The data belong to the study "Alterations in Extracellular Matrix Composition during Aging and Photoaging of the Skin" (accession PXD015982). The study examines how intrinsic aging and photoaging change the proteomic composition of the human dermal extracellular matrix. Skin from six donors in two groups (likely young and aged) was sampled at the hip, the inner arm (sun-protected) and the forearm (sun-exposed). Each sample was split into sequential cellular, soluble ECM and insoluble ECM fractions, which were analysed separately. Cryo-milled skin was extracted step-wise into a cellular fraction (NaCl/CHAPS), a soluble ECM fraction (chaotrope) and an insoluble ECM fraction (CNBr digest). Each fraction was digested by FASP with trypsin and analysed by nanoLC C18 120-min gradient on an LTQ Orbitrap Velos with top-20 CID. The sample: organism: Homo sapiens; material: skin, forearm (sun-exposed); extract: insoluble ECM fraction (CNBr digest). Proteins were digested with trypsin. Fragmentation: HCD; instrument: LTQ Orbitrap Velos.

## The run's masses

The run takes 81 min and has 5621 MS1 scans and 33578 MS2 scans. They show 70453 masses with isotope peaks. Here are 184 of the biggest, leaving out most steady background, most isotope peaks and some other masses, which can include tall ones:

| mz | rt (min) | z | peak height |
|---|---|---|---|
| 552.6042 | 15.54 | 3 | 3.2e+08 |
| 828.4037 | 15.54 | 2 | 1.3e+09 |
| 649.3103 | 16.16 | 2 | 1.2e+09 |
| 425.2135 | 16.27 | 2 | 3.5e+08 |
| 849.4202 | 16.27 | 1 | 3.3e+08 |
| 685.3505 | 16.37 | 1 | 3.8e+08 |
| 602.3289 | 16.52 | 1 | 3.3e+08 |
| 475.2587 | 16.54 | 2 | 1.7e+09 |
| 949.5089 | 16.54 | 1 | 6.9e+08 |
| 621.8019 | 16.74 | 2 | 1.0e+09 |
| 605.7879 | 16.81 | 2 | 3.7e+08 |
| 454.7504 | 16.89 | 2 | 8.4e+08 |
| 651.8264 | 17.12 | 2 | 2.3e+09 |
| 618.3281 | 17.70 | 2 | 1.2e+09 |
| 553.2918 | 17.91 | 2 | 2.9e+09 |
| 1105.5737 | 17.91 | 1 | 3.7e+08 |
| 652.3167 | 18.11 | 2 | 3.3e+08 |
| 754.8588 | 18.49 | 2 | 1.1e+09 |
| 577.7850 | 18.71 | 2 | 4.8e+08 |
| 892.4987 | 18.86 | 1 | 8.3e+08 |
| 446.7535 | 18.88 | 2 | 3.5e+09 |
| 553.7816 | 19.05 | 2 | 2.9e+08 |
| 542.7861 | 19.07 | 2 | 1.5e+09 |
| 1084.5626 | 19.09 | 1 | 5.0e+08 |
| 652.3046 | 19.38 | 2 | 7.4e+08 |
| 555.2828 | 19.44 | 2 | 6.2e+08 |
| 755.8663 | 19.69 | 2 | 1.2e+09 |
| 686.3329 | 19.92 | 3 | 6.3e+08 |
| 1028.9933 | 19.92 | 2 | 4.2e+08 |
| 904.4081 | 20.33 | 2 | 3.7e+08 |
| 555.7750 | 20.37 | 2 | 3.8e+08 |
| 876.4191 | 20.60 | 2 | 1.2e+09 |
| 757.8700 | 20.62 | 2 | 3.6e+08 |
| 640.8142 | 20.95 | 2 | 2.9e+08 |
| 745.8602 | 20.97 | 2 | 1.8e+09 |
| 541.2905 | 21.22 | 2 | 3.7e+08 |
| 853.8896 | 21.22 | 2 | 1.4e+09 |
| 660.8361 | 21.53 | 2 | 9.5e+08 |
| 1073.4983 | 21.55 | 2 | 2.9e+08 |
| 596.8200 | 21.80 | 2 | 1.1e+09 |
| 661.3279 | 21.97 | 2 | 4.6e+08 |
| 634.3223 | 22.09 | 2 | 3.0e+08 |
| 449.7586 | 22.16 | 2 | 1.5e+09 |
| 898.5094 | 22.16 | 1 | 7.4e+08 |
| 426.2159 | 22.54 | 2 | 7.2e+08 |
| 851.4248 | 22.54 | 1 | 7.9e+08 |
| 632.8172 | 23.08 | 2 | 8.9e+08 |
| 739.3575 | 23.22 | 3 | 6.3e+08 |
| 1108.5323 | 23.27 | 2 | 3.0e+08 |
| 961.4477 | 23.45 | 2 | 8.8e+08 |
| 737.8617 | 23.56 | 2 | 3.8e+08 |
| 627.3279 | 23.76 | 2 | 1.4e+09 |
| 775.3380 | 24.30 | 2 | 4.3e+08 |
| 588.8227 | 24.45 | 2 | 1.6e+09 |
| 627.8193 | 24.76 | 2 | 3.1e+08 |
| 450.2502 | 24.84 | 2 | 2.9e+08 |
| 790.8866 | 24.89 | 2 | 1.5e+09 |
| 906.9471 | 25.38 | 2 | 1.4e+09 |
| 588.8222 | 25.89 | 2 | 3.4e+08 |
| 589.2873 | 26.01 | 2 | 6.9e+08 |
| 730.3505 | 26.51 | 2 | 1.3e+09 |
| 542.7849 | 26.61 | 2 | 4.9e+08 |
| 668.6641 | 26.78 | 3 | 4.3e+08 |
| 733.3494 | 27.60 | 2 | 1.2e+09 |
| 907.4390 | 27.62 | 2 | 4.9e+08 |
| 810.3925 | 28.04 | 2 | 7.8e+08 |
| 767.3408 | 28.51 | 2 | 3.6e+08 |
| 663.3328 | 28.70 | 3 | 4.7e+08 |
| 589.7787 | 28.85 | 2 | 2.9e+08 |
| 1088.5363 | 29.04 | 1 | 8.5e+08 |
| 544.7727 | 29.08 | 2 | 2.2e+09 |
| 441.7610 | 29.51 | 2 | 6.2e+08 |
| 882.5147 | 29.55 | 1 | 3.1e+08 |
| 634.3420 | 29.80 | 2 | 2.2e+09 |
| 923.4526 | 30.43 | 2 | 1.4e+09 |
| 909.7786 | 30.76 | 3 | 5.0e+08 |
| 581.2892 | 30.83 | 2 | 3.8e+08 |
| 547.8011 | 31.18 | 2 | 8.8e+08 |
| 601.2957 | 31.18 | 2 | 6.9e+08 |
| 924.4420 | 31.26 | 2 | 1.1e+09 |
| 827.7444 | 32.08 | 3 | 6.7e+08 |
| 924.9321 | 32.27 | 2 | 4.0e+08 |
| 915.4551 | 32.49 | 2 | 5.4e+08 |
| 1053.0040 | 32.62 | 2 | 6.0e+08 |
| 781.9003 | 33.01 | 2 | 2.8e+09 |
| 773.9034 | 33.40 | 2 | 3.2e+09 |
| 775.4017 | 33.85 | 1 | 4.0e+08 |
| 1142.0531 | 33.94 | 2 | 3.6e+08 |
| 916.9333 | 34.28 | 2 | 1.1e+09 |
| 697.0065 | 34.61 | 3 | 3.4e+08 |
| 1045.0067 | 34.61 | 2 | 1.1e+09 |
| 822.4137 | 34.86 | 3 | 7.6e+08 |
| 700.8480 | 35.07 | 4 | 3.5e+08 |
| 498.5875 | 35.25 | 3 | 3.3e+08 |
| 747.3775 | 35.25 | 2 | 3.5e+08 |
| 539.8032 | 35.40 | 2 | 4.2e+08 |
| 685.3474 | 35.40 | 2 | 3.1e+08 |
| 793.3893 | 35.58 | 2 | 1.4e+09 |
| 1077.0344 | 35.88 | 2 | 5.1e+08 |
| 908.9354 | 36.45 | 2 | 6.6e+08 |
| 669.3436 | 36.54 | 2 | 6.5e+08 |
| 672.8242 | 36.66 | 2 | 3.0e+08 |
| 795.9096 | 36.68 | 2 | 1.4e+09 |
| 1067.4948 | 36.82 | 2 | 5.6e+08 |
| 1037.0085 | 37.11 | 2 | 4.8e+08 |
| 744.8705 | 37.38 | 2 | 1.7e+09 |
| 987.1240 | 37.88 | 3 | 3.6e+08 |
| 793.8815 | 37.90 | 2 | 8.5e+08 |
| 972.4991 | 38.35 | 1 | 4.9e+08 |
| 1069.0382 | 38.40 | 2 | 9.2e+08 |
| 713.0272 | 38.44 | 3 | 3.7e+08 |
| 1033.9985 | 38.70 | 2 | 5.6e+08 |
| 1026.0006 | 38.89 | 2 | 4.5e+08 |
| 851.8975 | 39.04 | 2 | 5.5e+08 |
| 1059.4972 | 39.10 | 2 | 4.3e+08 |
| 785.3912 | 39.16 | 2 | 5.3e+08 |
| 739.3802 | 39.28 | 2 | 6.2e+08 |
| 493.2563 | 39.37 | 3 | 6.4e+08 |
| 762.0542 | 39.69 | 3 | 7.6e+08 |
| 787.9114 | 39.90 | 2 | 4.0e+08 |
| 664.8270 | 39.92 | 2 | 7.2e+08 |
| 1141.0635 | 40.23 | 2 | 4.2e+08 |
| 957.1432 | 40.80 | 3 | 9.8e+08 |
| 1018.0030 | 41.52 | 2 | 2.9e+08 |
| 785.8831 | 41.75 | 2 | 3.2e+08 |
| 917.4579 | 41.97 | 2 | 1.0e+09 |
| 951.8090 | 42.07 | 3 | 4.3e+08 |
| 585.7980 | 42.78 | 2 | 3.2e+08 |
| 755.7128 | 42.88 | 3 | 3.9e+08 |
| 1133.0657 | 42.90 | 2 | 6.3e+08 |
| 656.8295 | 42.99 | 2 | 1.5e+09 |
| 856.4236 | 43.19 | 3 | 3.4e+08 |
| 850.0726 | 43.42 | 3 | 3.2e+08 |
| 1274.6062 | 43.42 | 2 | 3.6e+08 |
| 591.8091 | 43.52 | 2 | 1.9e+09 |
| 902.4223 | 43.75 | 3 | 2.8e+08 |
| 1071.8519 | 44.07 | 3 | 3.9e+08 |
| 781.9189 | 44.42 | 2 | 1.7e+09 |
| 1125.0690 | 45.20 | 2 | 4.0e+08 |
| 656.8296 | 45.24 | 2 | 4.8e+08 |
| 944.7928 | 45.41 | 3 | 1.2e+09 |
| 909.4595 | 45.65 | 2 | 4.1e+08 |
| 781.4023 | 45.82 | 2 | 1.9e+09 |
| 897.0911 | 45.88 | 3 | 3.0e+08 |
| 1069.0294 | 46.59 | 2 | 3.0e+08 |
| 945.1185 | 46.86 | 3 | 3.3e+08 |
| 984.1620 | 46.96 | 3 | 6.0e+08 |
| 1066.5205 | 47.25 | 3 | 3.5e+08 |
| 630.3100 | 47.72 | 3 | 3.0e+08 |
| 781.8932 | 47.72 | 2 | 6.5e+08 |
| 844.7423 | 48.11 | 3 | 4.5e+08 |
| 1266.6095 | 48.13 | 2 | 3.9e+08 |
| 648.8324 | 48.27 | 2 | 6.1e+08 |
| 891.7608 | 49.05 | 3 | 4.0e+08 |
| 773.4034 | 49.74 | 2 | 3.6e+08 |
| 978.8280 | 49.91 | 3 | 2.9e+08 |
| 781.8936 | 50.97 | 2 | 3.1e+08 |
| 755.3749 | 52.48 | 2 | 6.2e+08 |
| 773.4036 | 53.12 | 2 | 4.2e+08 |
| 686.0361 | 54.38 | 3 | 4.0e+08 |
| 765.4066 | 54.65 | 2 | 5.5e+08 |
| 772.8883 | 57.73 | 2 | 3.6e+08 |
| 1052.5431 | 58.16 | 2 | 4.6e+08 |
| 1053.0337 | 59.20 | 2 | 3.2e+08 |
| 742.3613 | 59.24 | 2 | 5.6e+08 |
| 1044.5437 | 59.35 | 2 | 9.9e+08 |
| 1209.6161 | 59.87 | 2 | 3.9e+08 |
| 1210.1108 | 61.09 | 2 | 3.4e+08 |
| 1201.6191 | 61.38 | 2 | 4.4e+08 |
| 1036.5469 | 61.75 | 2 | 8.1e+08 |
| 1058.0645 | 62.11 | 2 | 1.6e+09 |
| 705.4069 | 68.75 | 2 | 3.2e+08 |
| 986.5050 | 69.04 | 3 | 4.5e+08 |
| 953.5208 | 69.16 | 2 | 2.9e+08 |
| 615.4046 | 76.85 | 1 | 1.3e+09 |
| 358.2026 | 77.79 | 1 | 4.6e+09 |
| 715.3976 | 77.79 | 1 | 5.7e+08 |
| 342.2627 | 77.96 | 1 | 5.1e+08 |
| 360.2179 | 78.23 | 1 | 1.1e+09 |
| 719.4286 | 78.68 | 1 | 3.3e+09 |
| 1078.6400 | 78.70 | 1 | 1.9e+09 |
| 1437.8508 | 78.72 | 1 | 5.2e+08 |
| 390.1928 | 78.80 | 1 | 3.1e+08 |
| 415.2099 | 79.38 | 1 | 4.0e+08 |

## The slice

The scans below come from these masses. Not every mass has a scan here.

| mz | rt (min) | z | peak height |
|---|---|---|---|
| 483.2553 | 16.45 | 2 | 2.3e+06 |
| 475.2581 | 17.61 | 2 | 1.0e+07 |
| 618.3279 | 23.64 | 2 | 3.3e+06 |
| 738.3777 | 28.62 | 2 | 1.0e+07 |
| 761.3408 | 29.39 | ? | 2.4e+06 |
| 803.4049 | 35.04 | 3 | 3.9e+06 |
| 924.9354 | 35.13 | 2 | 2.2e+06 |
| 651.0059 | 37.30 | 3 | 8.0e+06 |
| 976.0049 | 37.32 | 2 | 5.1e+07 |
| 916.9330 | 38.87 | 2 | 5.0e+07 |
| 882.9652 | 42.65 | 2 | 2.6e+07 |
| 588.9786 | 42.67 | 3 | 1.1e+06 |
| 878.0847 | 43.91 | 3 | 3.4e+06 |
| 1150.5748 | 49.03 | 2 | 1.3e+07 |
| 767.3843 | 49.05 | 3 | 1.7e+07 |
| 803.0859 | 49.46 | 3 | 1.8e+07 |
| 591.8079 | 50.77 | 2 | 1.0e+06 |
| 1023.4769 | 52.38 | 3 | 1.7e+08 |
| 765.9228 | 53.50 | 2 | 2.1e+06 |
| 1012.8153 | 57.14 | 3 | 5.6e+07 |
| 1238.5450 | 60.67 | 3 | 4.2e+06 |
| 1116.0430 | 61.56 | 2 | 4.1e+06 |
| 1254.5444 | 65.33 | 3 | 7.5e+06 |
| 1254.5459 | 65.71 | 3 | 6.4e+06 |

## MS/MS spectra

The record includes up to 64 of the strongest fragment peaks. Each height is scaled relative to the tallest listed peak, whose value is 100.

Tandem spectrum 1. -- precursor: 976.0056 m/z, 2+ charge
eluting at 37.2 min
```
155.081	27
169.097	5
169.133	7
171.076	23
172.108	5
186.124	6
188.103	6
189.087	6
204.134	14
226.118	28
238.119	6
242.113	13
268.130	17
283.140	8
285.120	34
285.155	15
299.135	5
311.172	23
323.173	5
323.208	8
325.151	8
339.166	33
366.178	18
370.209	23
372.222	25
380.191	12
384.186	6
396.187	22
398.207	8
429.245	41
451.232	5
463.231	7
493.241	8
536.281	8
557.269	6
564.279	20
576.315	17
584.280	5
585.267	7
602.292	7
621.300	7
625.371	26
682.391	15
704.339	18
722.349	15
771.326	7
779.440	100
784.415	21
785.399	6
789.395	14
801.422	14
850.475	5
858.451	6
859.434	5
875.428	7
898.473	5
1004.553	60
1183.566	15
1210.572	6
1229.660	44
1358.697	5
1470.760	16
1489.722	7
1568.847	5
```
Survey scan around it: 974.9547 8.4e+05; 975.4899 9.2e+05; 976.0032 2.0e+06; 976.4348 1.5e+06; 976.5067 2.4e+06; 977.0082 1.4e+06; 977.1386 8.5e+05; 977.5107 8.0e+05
Peptide: TGPSGPPGAPGAPGAPGPVGPAGK (fairly confident, 90%)
Peak identities:
y2	204.134
y4	372.222
y5	429.245
y7	625.371
y8	682.391
y9	779.440
y10	850.475
y12	1004.553
y15	1229.660
b9	722.349
y2-H2O	186.124
b3-H2O	238.119
b4-H2O	325.151
b9-H2O	704.339
int. PGA	226.118
int. GPS	242.113
int. GAPG	283.140
int. GPSG	299.135
int. GPVG	311.172
int. PPGA	323.173
int. PSGP	339.166
int. PGAPG	380.191
int. PGAPGA	451.232
int. PSGPPG	493.241

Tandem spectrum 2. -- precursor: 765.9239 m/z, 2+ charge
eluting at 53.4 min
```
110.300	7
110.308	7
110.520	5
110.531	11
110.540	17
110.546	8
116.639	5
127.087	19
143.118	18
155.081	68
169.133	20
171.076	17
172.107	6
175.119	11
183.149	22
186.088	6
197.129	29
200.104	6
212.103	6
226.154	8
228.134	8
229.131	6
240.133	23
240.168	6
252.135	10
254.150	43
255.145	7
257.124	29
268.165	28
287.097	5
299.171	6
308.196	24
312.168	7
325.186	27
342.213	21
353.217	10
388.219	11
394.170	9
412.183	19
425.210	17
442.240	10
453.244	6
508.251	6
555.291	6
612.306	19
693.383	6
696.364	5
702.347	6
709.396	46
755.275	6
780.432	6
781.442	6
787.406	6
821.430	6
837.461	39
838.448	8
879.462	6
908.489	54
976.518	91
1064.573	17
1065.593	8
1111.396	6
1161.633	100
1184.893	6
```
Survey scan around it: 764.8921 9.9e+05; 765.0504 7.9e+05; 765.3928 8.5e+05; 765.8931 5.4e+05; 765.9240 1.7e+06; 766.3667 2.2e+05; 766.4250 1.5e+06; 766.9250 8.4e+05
Peptide: GAAGLPGVAGAPGLP(+15.99)GPR (leaning, 75%); another sequence or form (doubtful, 25%)
Peak identities:
y1	175.119
y4	442.240
y7	709.396
y8	780.432
y9	837.461
y10	908.489
y12	1064.573
y13	1161.633
b3	200.104
b4	257.124
b13	976.518
y2-NH3	255.145
y3-NH3	312.168
y4-NH3	425.210
y16-NH3²⁺	693.383
a3	172.107
a4	229.131
int. PG-CO	127.087
int. PG	155.081
int. P(+15.99)G	171.076
int. GVA	228.134
int. PGV	254.150
int. GLP	268.165
int. VAGA	299.171
int. GLPG	325.186
int. PGVAGA	453.244
y8 isotope	781.442

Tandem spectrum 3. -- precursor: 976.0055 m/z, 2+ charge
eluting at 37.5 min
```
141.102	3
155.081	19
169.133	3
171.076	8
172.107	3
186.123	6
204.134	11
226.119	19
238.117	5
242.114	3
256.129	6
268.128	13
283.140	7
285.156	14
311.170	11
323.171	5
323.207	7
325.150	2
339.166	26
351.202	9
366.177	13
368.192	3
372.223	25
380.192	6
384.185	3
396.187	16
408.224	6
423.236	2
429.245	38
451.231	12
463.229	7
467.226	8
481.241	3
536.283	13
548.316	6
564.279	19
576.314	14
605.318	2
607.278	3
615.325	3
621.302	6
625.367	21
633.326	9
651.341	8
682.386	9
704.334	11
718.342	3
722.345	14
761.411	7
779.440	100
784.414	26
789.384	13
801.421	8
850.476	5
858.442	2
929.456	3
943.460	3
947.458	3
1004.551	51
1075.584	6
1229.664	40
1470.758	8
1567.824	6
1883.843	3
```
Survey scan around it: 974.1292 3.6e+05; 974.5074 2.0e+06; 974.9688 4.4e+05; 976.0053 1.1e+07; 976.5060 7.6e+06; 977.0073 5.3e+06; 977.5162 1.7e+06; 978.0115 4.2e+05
Same precursor as scan 1 and at about the same time. Shared peaks include that scan's y4, y5, y7, y8, y9, y10, y12 and y15.
Peptide: TGPSGPPGAPGAPGAPGPVGPAGK (fairly confident, 90%)
Peak identities:
y2	204.134
y4	372.223
y5	429.245
y7	625.367
y8	682.386
y9	779.440
y10	850.476
y12	1004.551
y13	1075.584
y15	1229.664
b3	256.129
b9	722.345
b12	947.458
y2-H2O	186.123
b3-H2O	238.117
b4-H2O	325.150
b9-H2O	704.334
int. GP	155.081
int. PGA	226.119
int. GPS	242.114
int. GAPG	283.140
int. GPVG	311.170
int. PPGA	323.171
int. PSGP	339.166
int. PGPV	351.202
int. PGAPG	380.192
int. PGPVG	408.224
int. PGAPGA	451.231

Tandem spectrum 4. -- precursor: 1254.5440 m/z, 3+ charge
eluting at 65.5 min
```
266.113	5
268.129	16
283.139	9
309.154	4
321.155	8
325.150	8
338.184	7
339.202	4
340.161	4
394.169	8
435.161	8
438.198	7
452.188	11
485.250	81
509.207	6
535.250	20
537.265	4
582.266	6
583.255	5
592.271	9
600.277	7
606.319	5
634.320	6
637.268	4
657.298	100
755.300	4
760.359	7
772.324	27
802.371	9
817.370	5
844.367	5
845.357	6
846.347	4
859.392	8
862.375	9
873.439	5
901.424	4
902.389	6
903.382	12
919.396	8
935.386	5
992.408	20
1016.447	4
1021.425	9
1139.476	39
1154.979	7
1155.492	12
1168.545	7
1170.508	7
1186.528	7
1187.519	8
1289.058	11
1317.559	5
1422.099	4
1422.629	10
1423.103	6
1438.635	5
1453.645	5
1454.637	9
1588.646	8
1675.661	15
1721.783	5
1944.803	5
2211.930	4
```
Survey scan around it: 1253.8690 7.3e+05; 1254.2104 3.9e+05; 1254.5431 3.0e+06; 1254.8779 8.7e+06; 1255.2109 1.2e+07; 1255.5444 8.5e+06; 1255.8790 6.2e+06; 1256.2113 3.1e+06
Peptide: GP(+15.99)QGHQGP(+15.99)AGPP(+15.99)GPP(+15.99)GPP(+15.99)GPP(+15.99)GVSGGGYDFGYDGDFYR (doubtful, 25%); GP(+15.99)QGH(+15.99)QGPAGPP(+15.99)GP(+15.99)PGPP(+15.99)GPP(+15.99)GVSGGGYDFGYDGDFYR (doubtful, 5%); another sequence or form (leaning, 70%)
These differ only in where the modification sits.
Peak identities, assuming the first:
y2	338.184
y3	485.250
y4	600.277
y5	657.298
y6	772.324
y7	935.386
y8	992.408
y9	1139.476
y14	1588.646
y15	1675.661
y18	1944.803
y19²⁺	1021.425
y21	2211.930
y22²⁺	1154.979
y28²⁺	1422.099
b9	862.375
b10	919.396
b11	1016.447
b13	1186.528
b16	1453.645
y2-NH3	321.155
y4-H2O	582.266
y4-NH3	583.255
y6-NH3	755.300
b9-H2O	844.367
b9-NH3	845.357
b10-NH3	902.389
int. GPP(+15.99)	268.129
int. GPP(+15.99)G	325.150
int. P(+15.99)GPP(+15.99)G	438.198
int. PP(+15.99)GPP(+15.99)G	535.250
int. P(+15.99)GPP(+15.99)GV	537.265

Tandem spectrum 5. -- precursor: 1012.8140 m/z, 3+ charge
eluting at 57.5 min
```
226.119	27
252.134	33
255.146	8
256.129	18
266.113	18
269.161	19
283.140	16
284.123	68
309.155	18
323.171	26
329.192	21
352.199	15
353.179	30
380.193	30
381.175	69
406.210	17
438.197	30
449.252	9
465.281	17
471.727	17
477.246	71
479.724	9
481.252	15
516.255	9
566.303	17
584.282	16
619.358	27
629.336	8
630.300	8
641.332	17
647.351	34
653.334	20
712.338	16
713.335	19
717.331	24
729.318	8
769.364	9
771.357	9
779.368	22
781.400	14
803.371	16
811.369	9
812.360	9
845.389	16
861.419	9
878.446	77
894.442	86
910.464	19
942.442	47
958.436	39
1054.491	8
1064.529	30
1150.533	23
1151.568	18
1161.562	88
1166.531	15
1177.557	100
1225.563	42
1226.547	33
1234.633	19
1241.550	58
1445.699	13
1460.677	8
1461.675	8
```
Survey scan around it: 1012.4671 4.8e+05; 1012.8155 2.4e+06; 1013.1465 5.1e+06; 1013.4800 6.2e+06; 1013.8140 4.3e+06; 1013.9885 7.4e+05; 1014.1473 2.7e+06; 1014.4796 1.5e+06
Peptide: not identified

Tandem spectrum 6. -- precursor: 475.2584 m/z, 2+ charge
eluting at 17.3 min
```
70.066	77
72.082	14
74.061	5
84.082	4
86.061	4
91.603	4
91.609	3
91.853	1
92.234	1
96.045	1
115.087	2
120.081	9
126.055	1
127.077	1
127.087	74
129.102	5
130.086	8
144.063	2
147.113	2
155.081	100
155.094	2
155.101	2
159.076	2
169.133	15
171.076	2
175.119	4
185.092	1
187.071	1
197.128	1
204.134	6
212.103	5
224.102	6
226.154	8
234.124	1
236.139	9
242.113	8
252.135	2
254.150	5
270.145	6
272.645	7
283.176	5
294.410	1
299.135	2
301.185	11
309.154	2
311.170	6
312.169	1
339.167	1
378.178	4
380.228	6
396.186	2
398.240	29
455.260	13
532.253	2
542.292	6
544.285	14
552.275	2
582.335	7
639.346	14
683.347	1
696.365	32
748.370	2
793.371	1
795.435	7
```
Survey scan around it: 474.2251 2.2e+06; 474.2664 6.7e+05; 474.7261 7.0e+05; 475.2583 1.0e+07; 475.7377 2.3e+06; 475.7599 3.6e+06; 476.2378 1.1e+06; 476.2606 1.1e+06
Peptide: GPVGPSGPPGK (confident, 99%)
Peak identities:
y1	147.113
y2	204.134
y3	301.185
y4	398.240
y5	455.260
y6	542.292
y7	639.346
y8	696.365
y9	795.435
b2	155.081
b3	254.150
b4	311.170
b7	552.275
y1-H2O	129.102
y1-NH3	130.086
y3-H2O	283.176
y4-H2O	380.228
b3-H2O	236.139
a2	127.087
a3	226.154
int. PV-CO	169.133
int. PS	185.092
int. PV	197.128
int. GPS-H2O	224.102
int. GPS	242.113
int. GPP	252.135
int. GPSG	299.135
int. GPPG	309.154
int. PSGP	339.167
imm. P	70.066
imm. V	72.082
imm. K-NH3	84.082

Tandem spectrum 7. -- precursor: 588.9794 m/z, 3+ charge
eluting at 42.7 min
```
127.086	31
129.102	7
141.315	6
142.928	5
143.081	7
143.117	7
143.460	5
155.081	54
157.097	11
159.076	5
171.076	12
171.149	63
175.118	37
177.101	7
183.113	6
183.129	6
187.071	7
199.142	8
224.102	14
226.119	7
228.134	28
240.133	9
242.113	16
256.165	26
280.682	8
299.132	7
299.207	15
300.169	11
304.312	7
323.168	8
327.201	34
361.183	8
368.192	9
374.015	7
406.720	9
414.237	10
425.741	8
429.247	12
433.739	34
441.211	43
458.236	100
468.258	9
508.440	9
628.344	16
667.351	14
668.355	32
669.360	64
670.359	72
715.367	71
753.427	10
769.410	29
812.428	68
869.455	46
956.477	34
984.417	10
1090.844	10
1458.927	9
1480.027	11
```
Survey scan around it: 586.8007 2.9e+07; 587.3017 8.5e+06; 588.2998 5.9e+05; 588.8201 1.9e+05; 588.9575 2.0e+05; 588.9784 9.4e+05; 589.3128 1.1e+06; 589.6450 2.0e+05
Peptide: VVGAVGTAGPSGPSGLPGER (confident, 99%)
Peak identities:
y1	175.118
y3	361.183
y4	458.236
y6	628.344
y7	715.367
y8	812.428
y8²⁺	406.720
y9	869.455
y10	956.477
b2	199.142
b3	256.165
b4	327.201
y4-NH3	441.211
a2	171.149
a4	299.207
int. GP-CO	127.086
int. VG-CO	129.102
int. GP	155.081
int. VG	157.097
int. GT	159.076
int. GE	187.071
int. GPS-H2O	224.102
int. AGP	226.119
int. VGA	228.134
int. GPS	242.113
int. GPSG	299.132

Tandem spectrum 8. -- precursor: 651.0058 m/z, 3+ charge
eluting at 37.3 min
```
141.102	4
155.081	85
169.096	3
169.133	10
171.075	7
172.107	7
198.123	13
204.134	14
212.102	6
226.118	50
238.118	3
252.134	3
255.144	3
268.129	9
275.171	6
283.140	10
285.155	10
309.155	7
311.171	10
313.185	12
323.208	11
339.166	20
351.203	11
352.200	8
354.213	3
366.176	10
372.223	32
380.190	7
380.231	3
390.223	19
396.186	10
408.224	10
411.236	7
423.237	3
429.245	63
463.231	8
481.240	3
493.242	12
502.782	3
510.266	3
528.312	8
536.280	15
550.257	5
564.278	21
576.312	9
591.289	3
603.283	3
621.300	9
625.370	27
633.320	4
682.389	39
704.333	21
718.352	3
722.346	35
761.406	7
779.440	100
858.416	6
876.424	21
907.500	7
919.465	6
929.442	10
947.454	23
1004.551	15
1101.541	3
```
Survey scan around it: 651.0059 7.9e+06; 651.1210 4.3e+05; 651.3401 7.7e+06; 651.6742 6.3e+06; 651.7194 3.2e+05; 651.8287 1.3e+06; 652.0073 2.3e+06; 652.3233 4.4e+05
The same neutral mass as scan 3, at another charge and at about the same time. Shared peaks include scan 3's b12, y2, y4, y5, y7, y8, y9 and y12.
Peptide: TGPSGPPGAPGAPGAPGPVGPAGK (confident, 99%)
Peak identities:
y2	204.134
y3	275.171
y4	372.223
y5	429.245
y6	528.312
y7	625.370
y7²⁺	313.185
y8	682.389
y9	779.440
y9²⁺	390.223
y11	907.500
y12	1004.551
y12²⁺	502.782
b9	722.346
b11	876.424
b12	947.454
b14	1101.541
y4-H2O	354.213
b3-H2O	238.118
b9-H2O	704.333
b11-H2O	858.416
b12-H2O	929.442
a12	919.465
int. AP-CO	141.102
int. GP	155.081
int. AP	169.096
int. PGA	226.118
int. GPP	252.134
int. GAPG	283.140
int. GPPG	309.155
int. GPVG	311.171
int. PSGP	339.166
int. PGPV	351.203
int. PGAPG	380.190
int. PGPVG	408.224
int. PSGPPG	493.242

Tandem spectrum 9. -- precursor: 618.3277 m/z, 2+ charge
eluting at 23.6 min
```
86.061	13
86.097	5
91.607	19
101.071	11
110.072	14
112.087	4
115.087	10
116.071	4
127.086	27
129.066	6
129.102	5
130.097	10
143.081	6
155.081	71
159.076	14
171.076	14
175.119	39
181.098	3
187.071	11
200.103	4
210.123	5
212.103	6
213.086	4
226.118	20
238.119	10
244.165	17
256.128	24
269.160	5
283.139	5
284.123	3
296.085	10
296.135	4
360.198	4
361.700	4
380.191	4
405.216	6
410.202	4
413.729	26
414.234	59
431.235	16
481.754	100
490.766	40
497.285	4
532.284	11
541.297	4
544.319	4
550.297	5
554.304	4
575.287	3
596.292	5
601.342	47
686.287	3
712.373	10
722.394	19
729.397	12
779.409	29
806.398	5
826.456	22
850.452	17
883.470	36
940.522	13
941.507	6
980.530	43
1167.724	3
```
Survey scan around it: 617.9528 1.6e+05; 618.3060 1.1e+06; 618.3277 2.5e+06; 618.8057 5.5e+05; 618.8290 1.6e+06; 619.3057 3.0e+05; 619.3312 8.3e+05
Peptide: PGTPGPQGIAGQR (confident, 99%)
Peak identities:
y1	175.119
y3	360.198
y4	431.235
y5	544.319
y6	601.342
y7	729.397
y8	826.456
y8²⁺	413.729
y9	883.470
y10	980.530
y10²⁺	490.766
b2	155.081
b3	256.128
b5	410.202
y7-NH3	712.373
y8-NH3²⁺	405.216
y11-H2O²⁺	532.284
b3-H2O	238.119
a2	127.086
int. AG	129.066
int. GT	159.076
int. PQ	226.118
int. GPQ	283.139
int. PGPQ	380.191
int. PGPQGI	550.297
imm. L/I	86.097
imm. Q	101.071
imm. R-NH3	112.087

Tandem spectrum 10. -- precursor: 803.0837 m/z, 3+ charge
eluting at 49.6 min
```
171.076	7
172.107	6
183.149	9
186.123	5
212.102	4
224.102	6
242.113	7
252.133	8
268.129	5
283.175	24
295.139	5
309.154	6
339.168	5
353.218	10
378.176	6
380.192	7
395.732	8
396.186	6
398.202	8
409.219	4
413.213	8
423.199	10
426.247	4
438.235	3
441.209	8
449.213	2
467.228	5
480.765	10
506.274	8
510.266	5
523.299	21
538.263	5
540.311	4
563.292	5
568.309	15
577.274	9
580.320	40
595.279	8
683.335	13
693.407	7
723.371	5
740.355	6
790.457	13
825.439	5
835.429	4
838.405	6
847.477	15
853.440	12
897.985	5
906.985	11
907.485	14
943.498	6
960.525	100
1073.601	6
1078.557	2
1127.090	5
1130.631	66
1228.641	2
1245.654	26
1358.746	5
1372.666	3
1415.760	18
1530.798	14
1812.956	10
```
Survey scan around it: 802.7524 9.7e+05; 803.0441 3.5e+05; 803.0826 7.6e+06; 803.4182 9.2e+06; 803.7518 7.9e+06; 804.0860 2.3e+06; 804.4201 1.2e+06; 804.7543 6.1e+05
Peptide: GPPGSAGSPGKDGIN(+0.98)GIPGPIGPPGPR (leaning, 65%); another sequence or form (doubtful, 35%)
Peak identities:
y4	426.247
y5	523.299
y6	580.320
y7	693.407
y8	790.457
y8²⁺	395.732
y9	847.477
y24²⁺	1078.557
y25²⁺	1127.090
b3	252.133
b4	309.154
b5	396.186
b6	467.228
y4-NH3	409.219
y5-NH3	506.274
y6-NH3	563.292
b5-H2O	378.176
b6-H2O	449.213
int. PGS-H2O	224.102
int. PGS	242.113
int. PGK	283.175
int. PPGS	339.168
int. PGKD	398.202
int. PGKDGI	568.309

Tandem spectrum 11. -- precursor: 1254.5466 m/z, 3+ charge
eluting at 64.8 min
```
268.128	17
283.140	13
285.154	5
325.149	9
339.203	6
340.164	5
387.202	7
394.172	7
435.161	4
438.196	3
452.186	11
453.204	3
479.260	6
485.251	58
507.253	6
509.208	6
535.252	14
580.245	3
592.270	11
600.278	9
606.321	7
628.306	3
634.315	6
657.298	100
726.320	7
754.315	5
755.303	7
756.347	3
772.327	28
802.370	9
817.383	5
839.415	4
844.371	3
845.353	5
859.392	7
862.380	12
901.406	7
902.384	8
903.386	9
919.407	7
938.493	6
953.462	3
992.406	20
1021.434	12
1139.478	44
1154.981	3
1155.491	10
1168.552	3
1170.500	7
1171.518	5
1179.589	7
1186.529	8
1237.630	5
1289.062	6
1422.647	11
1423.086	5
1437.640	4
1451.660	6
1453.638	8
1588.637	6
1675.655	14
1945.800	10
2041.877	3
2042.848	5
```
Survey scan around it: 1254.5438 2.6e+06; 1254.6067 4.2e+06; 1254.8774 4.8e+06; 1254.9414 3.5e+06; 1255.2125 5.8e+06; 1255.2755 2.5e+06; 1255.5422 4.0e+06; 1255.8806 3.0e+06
Peptide: GP(+15.99)QGHQGP(+15.99)AGPP(+15.99)GP(+15.99)PGPP(+15.99)GPP(+15.99)GVSGGGYDFGYDGDFYR (doubtful, 15%); GP(+15.99)QGHQGP(+15.99)AGP(+15.99)PGPP(+15.99)GPP(+15.99)GPP(+15.99)GVSGGGYDFGYDGDFYR (doubtful, 15%); another sequence or form (leaning, 70%)
These differ only in where the modification sits.
Peak identities, assuming the first:
y3	485.251
y4	600.278
y5	657.298
y6	772.327
y8	992.406
y9	1139.478
y14	1588.637
y15	1675.655
y19	2041.877
y19²⁺	1021.434
y22²⁺	1154.981
b9	862.380
b10	919.407
b13	1186.529
b16	1453.638
y6-H2O	754.315
y6-NH3	755.303
b9-H2O	844.371
b9-NH3	845.353
b10-NH3	902.384
int. GPP(+15.99)	268.128
int. GPP(+15.99)G	325.149
int. P(+15.99)GP(+15.99)PG	438.196
int. PP(+15.99)GP(+15.99)PG	535.252

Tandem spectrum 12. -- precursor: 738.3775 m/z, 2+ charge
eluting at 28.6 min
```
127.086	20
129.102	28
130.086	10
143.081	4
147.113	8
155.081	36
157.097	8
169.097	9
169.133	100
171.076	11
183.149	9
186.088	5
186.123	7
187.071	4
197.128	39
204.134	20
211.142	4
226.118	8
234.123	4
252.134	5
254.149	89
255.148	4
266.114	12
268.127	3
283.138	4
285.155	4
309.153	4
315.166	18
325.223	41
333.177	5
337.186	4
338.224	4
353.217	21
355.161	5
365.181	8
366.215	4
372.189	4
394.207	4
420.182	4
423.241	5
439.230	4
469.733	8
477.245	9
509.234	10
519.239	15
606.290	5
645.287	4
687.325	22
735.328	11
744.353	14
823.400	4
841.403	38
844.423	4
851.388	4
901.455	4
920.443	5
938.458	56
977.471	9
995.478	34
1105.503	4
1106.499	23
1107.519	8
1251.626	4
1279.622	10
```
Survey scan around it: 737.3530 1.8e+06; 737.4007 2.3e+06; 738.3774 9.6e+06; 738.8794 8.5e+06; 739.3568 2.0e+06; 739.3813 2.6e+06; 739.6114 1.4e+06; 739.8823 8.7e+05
Peptide: PVGVQGPPGPAGEEGK (confident, 99%)
Peak identities:
y1	147.113
y2	204.134
y3	333.177
y5	519.239
y7	687.325
y8	744.353
y9	841.403
y10	938.458
y10²⁺	469.733
y11	995.478
y14	1279.622
b2	197.128
b3	254.149
b4	353.217
y1-H2O	129.102
y1-NH3	130.086
y2-H2O	186.123
y3-H2O	315.166
y9-H2O	823.400
y10-H2O	920.443
y11-H2O	977.471
y12-NH3	1106.499
a2	169.133
a4	325.223
int. GP-CO	127.086
int. GP	155.081
int. VG	157.097
int. PA	169.097
int. QG	186.088
int. GE	187.071
int. GPA	226.118
int. GPP	252.134
int. QGP	283.138
int. GVQ	285.155
int. GPPG	309.153
int. PAGE	355.161
int. PPGPAG	477.245
int. PGPAGE	509.234

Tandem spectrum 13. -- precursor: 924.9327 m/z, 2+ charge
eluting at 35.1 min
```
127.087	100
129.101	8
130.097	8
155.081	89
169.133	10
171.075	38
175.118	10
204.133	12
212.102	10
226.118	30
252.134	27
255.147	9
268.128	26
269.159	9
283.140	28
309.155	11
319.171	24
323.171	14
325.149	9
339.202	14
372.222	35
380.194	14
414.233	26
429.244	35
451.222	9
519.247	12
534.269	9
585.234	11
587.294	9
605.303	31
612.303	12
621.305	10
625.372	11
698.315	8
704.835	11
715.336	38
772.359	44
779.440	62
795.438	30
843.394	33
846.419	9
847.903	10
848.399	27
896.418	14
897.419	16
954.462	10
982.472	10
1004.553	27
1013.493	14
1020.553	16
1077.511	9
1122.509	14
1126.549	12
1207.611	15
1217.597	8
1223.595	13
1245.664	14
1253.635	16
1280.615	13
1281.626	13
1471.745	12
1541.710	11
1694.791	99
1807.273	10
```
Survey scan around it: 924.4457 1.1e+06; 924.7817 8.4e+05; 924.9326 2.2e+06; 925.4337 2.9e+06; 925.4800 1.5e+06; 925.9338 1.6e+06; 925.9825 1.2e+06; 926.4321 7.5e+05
Peptide: GPP(+15.99)GPM(+15.99)GPP(+15.99)GLAGPP(+15.99)GESGR (tentative, 50%); GPP(+15.99)GP(+15.99)MGPP(+15.99)GLAGPP(+15.99)GESGR (doubtful, 15%); GPPGP(+15.99)M(+15.99)GPP(+15.99)GLAGPP(+15.99)GESGR (doubtful, 5%); another sequence or form (doubtful, 30%)
These differ only in where the modification sits.
Peak identities, assuming the first:
y1	175.118
y3	319.171
y7	715.336
y8	772.359
y9	843.394
y11	1013.493
y12	1126.549
y13	1223.595
y13²⁺	612.303
y14	1280.615
y18	1694.791
y18²⁺	847.903
y19²⁺	896.418
b2	155.081
b3	268.128
b4	325.149
b12	1077.511
y7-NH3	698.315
a2	127.087
int. P(+15.99)G	171.075
int. AGP	226.118
int. LAGP	339.202
y14 isotope	1281.626

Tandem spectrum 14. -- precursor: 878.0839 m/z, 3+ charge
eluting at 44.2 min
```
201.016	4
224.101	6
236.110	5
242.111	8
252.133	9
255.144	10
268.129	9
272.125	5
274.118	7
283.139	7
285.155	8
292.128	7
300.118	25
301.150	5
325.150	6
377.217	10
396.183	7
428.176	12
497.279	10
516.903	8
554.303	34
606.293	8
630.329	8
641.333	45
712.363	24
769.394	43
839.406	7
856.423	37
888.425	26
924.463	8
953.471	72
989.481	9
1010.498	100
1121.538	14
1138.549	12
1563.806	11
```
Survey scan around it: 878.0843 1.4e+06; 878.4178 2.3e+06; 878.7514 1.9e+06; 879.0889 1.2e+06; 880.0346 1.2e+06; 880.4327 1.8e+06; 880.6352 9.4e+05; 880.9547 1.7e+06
Peptide: GFSGIQ(+0.98)GPPGAPGSPGEQGPSGASGPAGPR (fairly confident, 85%); another sequence or form (doubtful, 15%)
Peak identities:
y5	497.279
y6	554.303
y7	641.333
y8	712.363
y9	769.394
y10	856.423
y11	953.471
y12	1010.498
y13	1138.549
b3	292.128
y2-NH3	255.144
y10-NH3	839.406
y13-NH3	1121.538
b3-H2O	274.118
int. PGS-H2O	224.101
int. PGS	242.111
int. GPP	252.133
int. QGP	283.139
int. PGSPG	396.183

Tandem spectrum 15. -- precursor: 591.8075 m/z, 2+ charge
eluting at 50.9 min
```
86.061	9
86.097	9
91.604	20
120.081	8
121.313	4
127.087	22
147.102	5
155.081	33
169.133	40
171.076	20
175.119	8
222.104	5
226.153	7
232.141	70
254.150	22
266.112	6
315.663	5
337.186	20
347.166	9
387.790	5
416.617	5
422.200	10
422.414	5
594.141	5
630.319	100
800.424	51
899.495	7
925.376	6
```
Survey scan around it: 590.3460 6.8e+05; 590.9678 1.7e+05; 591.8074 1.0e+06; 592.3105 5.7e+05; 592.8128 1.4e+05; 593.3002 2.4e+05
Peptide: EGPVGIP(+15.99)GIDGR (doubtful, 35%); EGPVGLP(+15.99)GIDGR (doubtful, 35%); another sequence or form (doubtful, 30%)
I/L variants: identical fragment masses.
Peak identities, assuming the first:
y1	175.119
y2	232.141
y3	347.166
y6	630.319
y6²⁺	315.663
y8	800.424
y9	899.495
b3-H2O	266.112
b5-H2O	422.200
int. GP-CO	127.087
int. GP	155.081
int. P(+15.99)G	171.076
int. GPV	254.150
imm. L/I	86.097

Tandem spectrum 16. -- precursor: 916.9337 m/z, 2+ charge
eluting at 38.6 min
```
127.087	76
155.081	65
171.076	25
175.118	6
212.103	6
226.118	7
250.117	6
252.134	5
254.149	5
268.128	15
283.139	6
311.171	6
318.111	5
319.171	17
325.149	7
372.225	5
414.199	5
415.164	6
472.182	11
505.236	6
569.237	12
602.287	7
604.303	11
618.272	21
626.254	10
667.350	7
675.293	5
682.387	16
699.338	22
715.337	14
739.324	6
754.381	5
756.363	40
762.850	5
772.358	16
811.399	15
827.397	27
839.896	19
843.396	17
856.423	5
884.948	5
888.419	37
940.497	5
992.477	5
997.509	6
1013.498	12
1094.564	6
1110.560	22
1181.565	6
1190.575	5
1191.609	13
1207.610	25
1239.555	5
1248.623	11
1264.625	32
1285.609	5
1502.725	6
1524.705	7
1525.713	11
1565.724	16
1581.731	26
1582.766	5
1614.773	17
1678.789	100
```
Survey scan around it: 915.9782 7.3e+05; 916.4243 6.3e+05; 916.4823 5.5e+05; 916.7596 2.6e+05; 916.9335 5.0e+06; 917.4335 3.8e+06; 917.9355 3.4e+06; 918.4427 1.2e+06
Peptide: GPP(+15.99)GPM(+15.99)GPP(+15.99)GLAGPPGESGR (tentative, 45%); GPP(+15.99)GP(+15.99)MGPP(+15.99)GLAGPPGESGR (doubtful, 10%); GPPGP(+15.99)M(+15.99)GPP(+15.99)GLAGPPGESGR (doubtful, 5%); GPPGP(+15.99)M(+15.99)GPP(+15.99)GIAGPPGESGR (doubtful, 5%); another sequence or form (doubtful, 35%)
Peak identities, assuming the first:
y1	175.118
y3	319.171
y5	505.236
y6	602.287
y7	699.338
y8	756.363
y9	827.397
y11	997.509
y12	1110.560
y13	1207.610
y13²⁺	604.303
y14	1264.625
y17	1565.724
y18	1678.789
y18²⁺	839.896
y19²⁺	888.419
b2	155.081
b3	268.128
b4	325.149
b6	569.237
b7	626.254
y8-NH3	739.324
y13-NH3	1190.575
y18-CH4SO	1614.773
y19-CH4SO²⁺	856.423
b3-H2O	250.117
b9-CH4SO	772.358
b12-CH4SO	1013.498
a2	127.087
int. P(+15.99)G	171.076
int. AGP	226.118
int. GPP	252.134
int. P(+15.99)GPM(+15.99)	415.164
int. P(+15.99)GPM(+15.99)G	472.182

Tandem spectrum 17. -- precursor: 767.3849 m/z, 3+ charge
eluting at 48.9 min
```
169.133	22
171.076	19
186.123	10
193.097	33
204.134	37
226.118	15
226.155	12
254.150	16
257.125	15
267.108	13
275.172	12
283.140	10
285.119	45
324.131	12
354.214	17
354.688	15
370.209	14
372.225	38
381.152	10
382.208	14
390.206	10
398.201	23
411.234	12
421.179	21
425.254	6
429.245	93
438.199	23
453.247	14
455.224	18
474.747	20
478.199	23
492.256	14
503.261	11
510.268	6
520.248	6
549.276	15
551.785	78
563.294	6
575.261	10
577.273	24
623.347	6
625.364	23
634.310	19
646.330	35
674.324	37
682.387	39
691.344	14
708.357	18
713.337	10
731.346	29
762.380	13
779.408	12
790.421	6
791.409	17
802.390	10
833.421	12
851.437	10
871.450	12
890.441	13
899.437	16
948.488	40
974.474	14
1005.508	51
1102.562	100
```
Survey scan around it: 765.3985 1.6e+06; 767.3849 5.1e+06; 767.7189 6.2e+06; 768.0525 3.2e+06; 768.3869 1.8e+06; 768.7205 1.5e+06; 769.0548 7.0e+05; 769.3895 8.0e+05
Peptide: no confident match

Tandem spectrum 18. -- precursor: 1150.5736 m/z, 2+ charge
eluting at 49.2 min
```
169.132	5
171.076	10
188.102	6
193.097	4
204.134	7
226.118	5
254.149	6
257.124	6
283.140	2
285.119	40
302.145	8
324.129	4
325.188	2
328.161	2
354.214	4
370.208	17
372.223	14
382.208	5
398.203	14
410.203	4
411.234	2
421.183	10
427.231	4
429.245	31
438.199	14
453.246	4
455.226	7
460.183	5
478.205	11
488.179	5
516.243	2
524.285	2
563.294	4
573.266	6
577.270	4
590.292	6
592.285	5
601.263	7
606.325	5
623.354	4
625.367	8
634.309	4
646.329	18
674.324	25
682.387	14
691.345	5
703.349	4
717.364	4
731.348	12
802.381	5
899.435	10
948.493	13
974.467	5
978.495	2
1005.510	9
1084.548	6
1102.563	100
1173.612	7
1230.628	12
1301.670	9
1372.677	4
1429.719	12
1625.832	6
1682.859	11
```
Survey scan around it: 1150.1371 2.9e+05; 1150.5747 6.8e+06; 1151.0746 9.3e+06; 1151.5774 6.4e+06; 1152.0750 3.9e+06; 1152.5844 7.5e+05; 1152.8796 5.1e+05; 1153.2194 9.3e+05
Peptide: no peptide assigned

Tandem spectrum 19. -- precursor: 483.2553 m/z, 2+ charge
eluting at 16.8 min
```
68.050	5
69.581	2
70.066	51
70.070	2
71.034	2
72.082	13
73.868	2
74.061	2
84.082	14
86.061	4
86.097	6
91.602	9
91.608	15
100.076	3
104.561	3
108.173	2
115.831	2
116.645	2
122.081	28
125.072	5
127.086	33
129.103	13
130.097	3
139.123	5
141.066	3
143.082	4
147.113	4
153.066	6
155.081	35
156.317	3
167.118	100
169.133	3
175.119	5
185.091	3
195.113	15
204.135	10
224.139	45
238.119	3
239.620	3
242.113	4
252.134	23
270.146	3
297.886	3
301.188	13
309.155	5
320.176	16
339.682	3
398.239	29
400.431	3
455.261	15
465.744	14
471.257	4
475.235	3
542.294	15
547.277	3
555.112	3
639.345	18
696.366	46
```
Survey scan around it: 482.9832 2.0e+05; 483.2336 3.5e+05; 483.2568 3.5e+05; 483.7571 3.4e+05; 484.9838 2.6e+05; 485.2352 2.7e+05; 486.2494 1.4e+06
Peptide: GP(+15.99)VGPSGPPGK (tentative, 50%); another sequence or form (tentative, 50%)
Peak identities:
y1	147.113
y2	204.135
y3	301.188
y4	398.239
y5	455.261
y6	542.294
y7	639.345
y7²⁺	320.176
y8	696.366
b3	270.146
y1-H2O	129.103
y8-H2O²⁺	339.682
b2-H2O	153.066
b3-H2O	252.134
b4-H2O	309.155
a2	143.082
int. GPS	242.113
imm. P	70.066
imm. V	72.082
imm. K-NH3	84.082

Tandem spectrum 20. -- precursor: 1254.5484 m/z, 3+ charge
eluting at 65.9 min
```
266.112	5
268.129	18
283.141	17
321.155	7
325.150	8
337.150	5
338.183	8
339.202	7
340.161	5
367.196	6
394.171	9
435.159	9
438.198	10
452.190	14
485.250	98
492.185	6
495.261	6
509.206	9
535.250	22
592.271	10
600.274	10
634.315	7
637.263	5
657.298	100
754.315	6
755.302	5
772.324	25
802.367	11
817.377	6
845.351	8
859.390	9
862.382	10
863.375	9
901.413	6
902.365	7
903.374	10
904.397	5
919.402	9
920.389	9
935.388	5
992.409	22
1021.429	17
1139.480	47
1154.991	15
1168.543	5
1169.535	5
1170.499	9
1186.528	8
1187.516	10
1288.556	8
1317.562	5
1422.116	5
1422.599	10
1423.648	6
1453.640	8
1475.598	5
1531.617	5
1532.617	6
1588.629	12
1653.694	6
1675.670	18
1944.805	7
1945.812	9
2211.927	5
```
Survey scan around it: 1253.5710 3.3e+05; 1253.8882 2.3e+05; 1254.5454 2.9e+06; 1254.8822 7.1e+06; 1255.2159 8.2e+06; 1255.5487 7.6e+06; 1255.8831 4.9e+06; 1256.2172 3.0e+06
Peptide: no confident match

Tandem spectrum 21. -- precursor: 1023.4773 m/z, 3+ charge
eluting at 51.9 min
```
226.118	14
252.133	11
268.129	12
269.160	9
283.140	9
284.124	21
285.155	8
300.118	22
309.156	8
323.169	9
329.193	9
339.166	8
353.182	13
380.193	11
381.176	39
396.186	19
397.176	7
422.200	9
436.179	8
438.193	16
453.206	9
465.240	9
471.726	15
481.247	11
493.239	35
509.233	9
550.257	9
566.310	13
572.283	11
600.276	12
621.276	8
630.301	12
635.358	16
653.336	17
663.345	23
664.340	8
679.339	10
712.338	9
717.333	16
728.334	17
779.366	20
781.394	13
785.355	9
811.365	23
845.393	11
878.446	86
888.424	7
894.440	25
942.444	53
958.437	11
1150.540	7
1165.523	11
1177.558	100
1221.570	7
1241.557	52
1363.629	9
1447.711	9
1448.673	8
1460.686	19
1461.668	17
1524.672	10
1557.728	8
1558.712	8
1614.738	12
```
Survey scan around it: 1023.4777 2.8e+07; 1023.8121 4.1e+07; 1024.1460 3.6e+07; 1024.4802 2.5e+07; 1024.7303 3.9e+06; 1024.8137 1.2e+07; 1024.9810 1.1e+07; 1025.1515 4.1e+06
Peptide: GLP(+15.99)GPPGAP(+15.99)GPQGFQGPPGEP(+15.99)GEPGASGPM(+15.99)GPR (doubtful, 15%); GLP(+15.99)GPP(+15.99)GAPGPQGFQGPPGEP(+15.99)GEPGASGPM(+15.99)GPR (doubtful, 5%); GLP(+15.99)GPPGAP(+15.99)GPQGFQGPPGEP(+15.99)GEPGASGP(+15.99)MGPR (doubtful, 5%); another sequence or form (leaning, 75%)
These differ only in where the modification sits.
Peak identities, assuming the first:
y3	329.193
y6	630.301
y7	717.333
y9	845.393
y10	942.444
y10²⁺	471.726
y13	1241.557
y13²⁺	621.276
y16	1524.672
y17²⁺	811.365
b8	663.345
y7-CH4SO	653.336
y9-CH4SO	781.394
y10-CH4SO	878.446
y13-CH4SO	1177.558
y15-CH4SO	1363.629
y17-CH4SO	1557.728
y17-CH4SO²⁺	779.366
y18-CH4SO	1614.738
b4-H2O	323.169
int. PGA	226.118
int. GPP	252.133
int. P(+15.99)GP	268.129
int. GPQ	283.140
int. PGE	284.124
int. GEP(+15.99)	300.118
int. GPPG	309.156
int. PGAP(+15.99)	339.166
int. QGPP	380.193
int. PPGE	381.176
int. P(+15.99)GPQ	396.186
int. P(+15.99)GPPG	422.200
int. P(+15.99)GPQG	453.206
int. P(+15.99)GPPGA	493.239
int. P(+15.99)GPQGF	600.276

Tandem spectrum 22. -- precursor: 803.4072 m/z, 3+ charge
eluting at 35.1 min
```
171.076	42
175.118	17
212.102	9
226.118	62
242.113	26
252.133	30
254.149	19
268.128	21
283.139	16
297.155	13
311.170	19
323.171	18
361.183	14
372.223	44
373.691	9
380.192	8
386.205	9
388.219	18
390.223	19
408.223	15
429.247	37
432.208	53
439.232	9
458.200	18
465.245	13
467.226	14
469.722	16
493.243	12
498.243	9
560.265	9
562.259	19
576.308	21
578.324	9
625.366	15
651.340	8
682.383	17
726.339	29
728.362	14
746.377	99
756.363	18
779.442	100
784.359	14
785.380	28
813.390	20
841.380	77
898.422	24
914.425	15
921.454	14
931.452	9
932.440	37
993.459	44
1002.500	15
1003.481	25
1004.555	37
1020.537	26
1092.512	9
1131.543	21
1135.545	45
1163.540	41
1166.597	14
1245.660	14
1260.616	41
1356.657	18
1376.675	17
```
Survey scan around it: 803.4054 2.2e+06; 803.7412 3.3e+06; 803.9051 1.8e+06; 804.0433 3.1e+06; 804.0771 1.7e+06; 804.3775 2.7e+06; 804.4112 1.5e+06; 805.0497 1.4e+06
Against scan 1, the neutral mass is about 457.20 Da heavier. Shared peaks include scan 1's y4, y5, y7, y8, y9 and y12.
Peptide: DRGETGPSGPPGAPGAPGAPGPVGPAGK (fairly confident, 90%)
Peak identities:
y4	372.223
y5	429.247
y7	625.366
y8	682.383
y9	779.442
y9²⁺	390.223
y12	1004.555
b4	458.200
b27²⁺	1131.543
b22-NH3²⁺	932.440
int. PGA	226.118
int. GPS	242.113
int. GPP	252.133
int. GPV	254.149
int. GAPG	283.139
int. APGA	297.155
int. GPVG	311.170
int. PPGA	323.171
int. PGAPG	380.192
int. PGPVG	408.223
int. PSGPPG	493.243

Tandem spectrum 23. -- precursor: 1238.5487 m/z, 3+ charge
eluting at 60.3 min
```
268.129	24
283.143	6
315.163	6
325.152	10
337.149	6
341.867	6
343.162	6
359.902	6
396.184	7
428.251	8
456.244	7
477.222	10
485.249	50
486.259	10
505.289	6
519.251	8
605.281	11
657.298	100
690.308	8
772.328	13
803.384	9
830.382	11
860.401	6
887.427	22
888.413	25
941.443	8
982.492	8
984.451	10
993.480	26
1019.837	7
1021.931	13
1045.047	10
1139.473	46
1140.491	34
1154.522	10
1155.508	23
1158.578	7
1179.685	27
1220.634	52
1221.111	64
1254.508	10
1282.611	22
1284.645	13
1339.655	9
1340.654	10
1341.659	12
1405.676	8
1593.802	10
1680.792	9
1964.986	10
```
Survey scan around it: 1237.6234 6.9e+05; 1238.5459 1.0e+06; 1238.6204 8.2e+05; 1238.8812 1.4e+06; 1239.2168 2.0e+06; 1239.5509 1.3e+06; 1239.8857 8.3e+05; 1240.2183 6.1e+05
Peptide: GPQGHQGPAGPP(+15.99)GPPGPP(+15.99)GPP(+15.99)GVSGGGYDFGYDGDFYR (doubtful, 25%); GPQGHQGPAGPP(+15.99)GPP(+15.99)GPP(+15.99)GPPGVSGGGYDFGYDGDFYR (doubtful, 5%); another sequence or form (leaning, 70%)
These differ only in where the modification sits.
Peak identities, assuming the first:
y3	485.249
y5	657.298
y6	772.328
y9	1139.473
y10	1254.508
b3	283.143
b5	477.222
b6	605.281
b9	830.382
b10	887.427
b11	984.451
b13	1154.522
b16	1405.676
int. GPP(+15.99)	268.129
int. GPP(+15.99)G	325.152

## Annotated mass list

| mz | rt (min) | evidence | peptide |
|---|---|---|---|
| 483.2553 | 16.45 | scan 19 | GP(+15.99)VGPSGPPGK (only a guess) |
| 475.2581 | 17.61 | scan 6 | GPVGPSGPPGK |
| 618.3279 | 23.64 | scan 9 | PGTPGPQGIAGQR |
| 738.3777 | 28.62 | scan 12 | PVGVQGPPGPAGEEGK |
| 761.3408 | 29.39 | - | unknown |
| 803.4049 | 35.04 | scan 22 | DRGETGPSGPPGAPGAPGAPGPVGPAGK |
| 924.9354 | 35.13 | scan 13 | GPP(+15.99)GPM(+15.99)GPP(+15.99)GLAGPP(+15.99)GESGR (uncertain) |
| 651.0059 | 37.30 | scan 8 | TGPSGPPGAPGAPGAPGPVGPAGK |
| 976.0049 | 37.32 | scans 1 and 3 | TGPSGPPGAPGAPGAPGPVGPAGK |
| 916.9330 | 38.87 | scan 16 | GPP(+15.99)GPM(+15.99)GPP(+15.99)GLAGPPGESGR (only a guess) |
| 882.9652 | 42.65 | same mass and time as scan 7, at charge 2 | VVGAVGTAGPSGPSGLPGER |
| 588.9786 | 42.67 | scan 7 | VVGAVGTAGPSGPSGLPGER |
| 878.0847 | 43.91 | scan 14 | GFSGIQ(+0.98)GPPGAPGSPGEQGPSGASGPAGPR |
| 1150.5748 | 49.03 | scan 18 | unknown |
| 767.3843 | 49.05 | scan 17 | unknown |
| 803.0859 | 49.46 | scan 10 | GPPGSAGSPGKDGIN(+0.98)GIPGPIGPPGPR (uncertain) |
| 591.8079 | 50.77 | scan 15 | EGPVGIP(+15.99)GIDGR (only a guess) |
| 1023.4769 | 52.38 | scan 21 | GLP(+15.99)GPPGAP(+15.99)GPQGFQGPPGEP(+15.99)GEPGASGPM(+15.99)GPR (only a guess) |
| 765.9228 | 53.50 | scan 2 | GAAGLPGVAGAPGLP(+15.99)GPR (uncertain) |
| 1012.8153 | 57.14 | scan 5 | unknown |
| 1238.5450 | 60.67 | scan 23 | GPQGHQGPAGPP(+15.99)GPPGPP(+15.99)GPP(+15.99)GVSGGGYDFGYDGDFYR (only a guess) |
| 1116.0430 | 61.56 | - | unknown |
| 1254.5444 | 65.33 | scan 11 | GP(+15.99)QGHQGP(+15.99)AGPP(+15.99)GP(+15.99)PGPP(+15.99)GPP(+15.99)GVSGGGYDFGYDGDFYR (only a guess) |
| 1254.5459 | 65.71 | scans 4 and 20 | GP(+15.99)QGHQGP(+15.99)AGPP(+15.99)GPP(+15.99)GPP(+15.99)GPP(+15.99)GVSGGGYDFGYDGDFYR (only a guess) |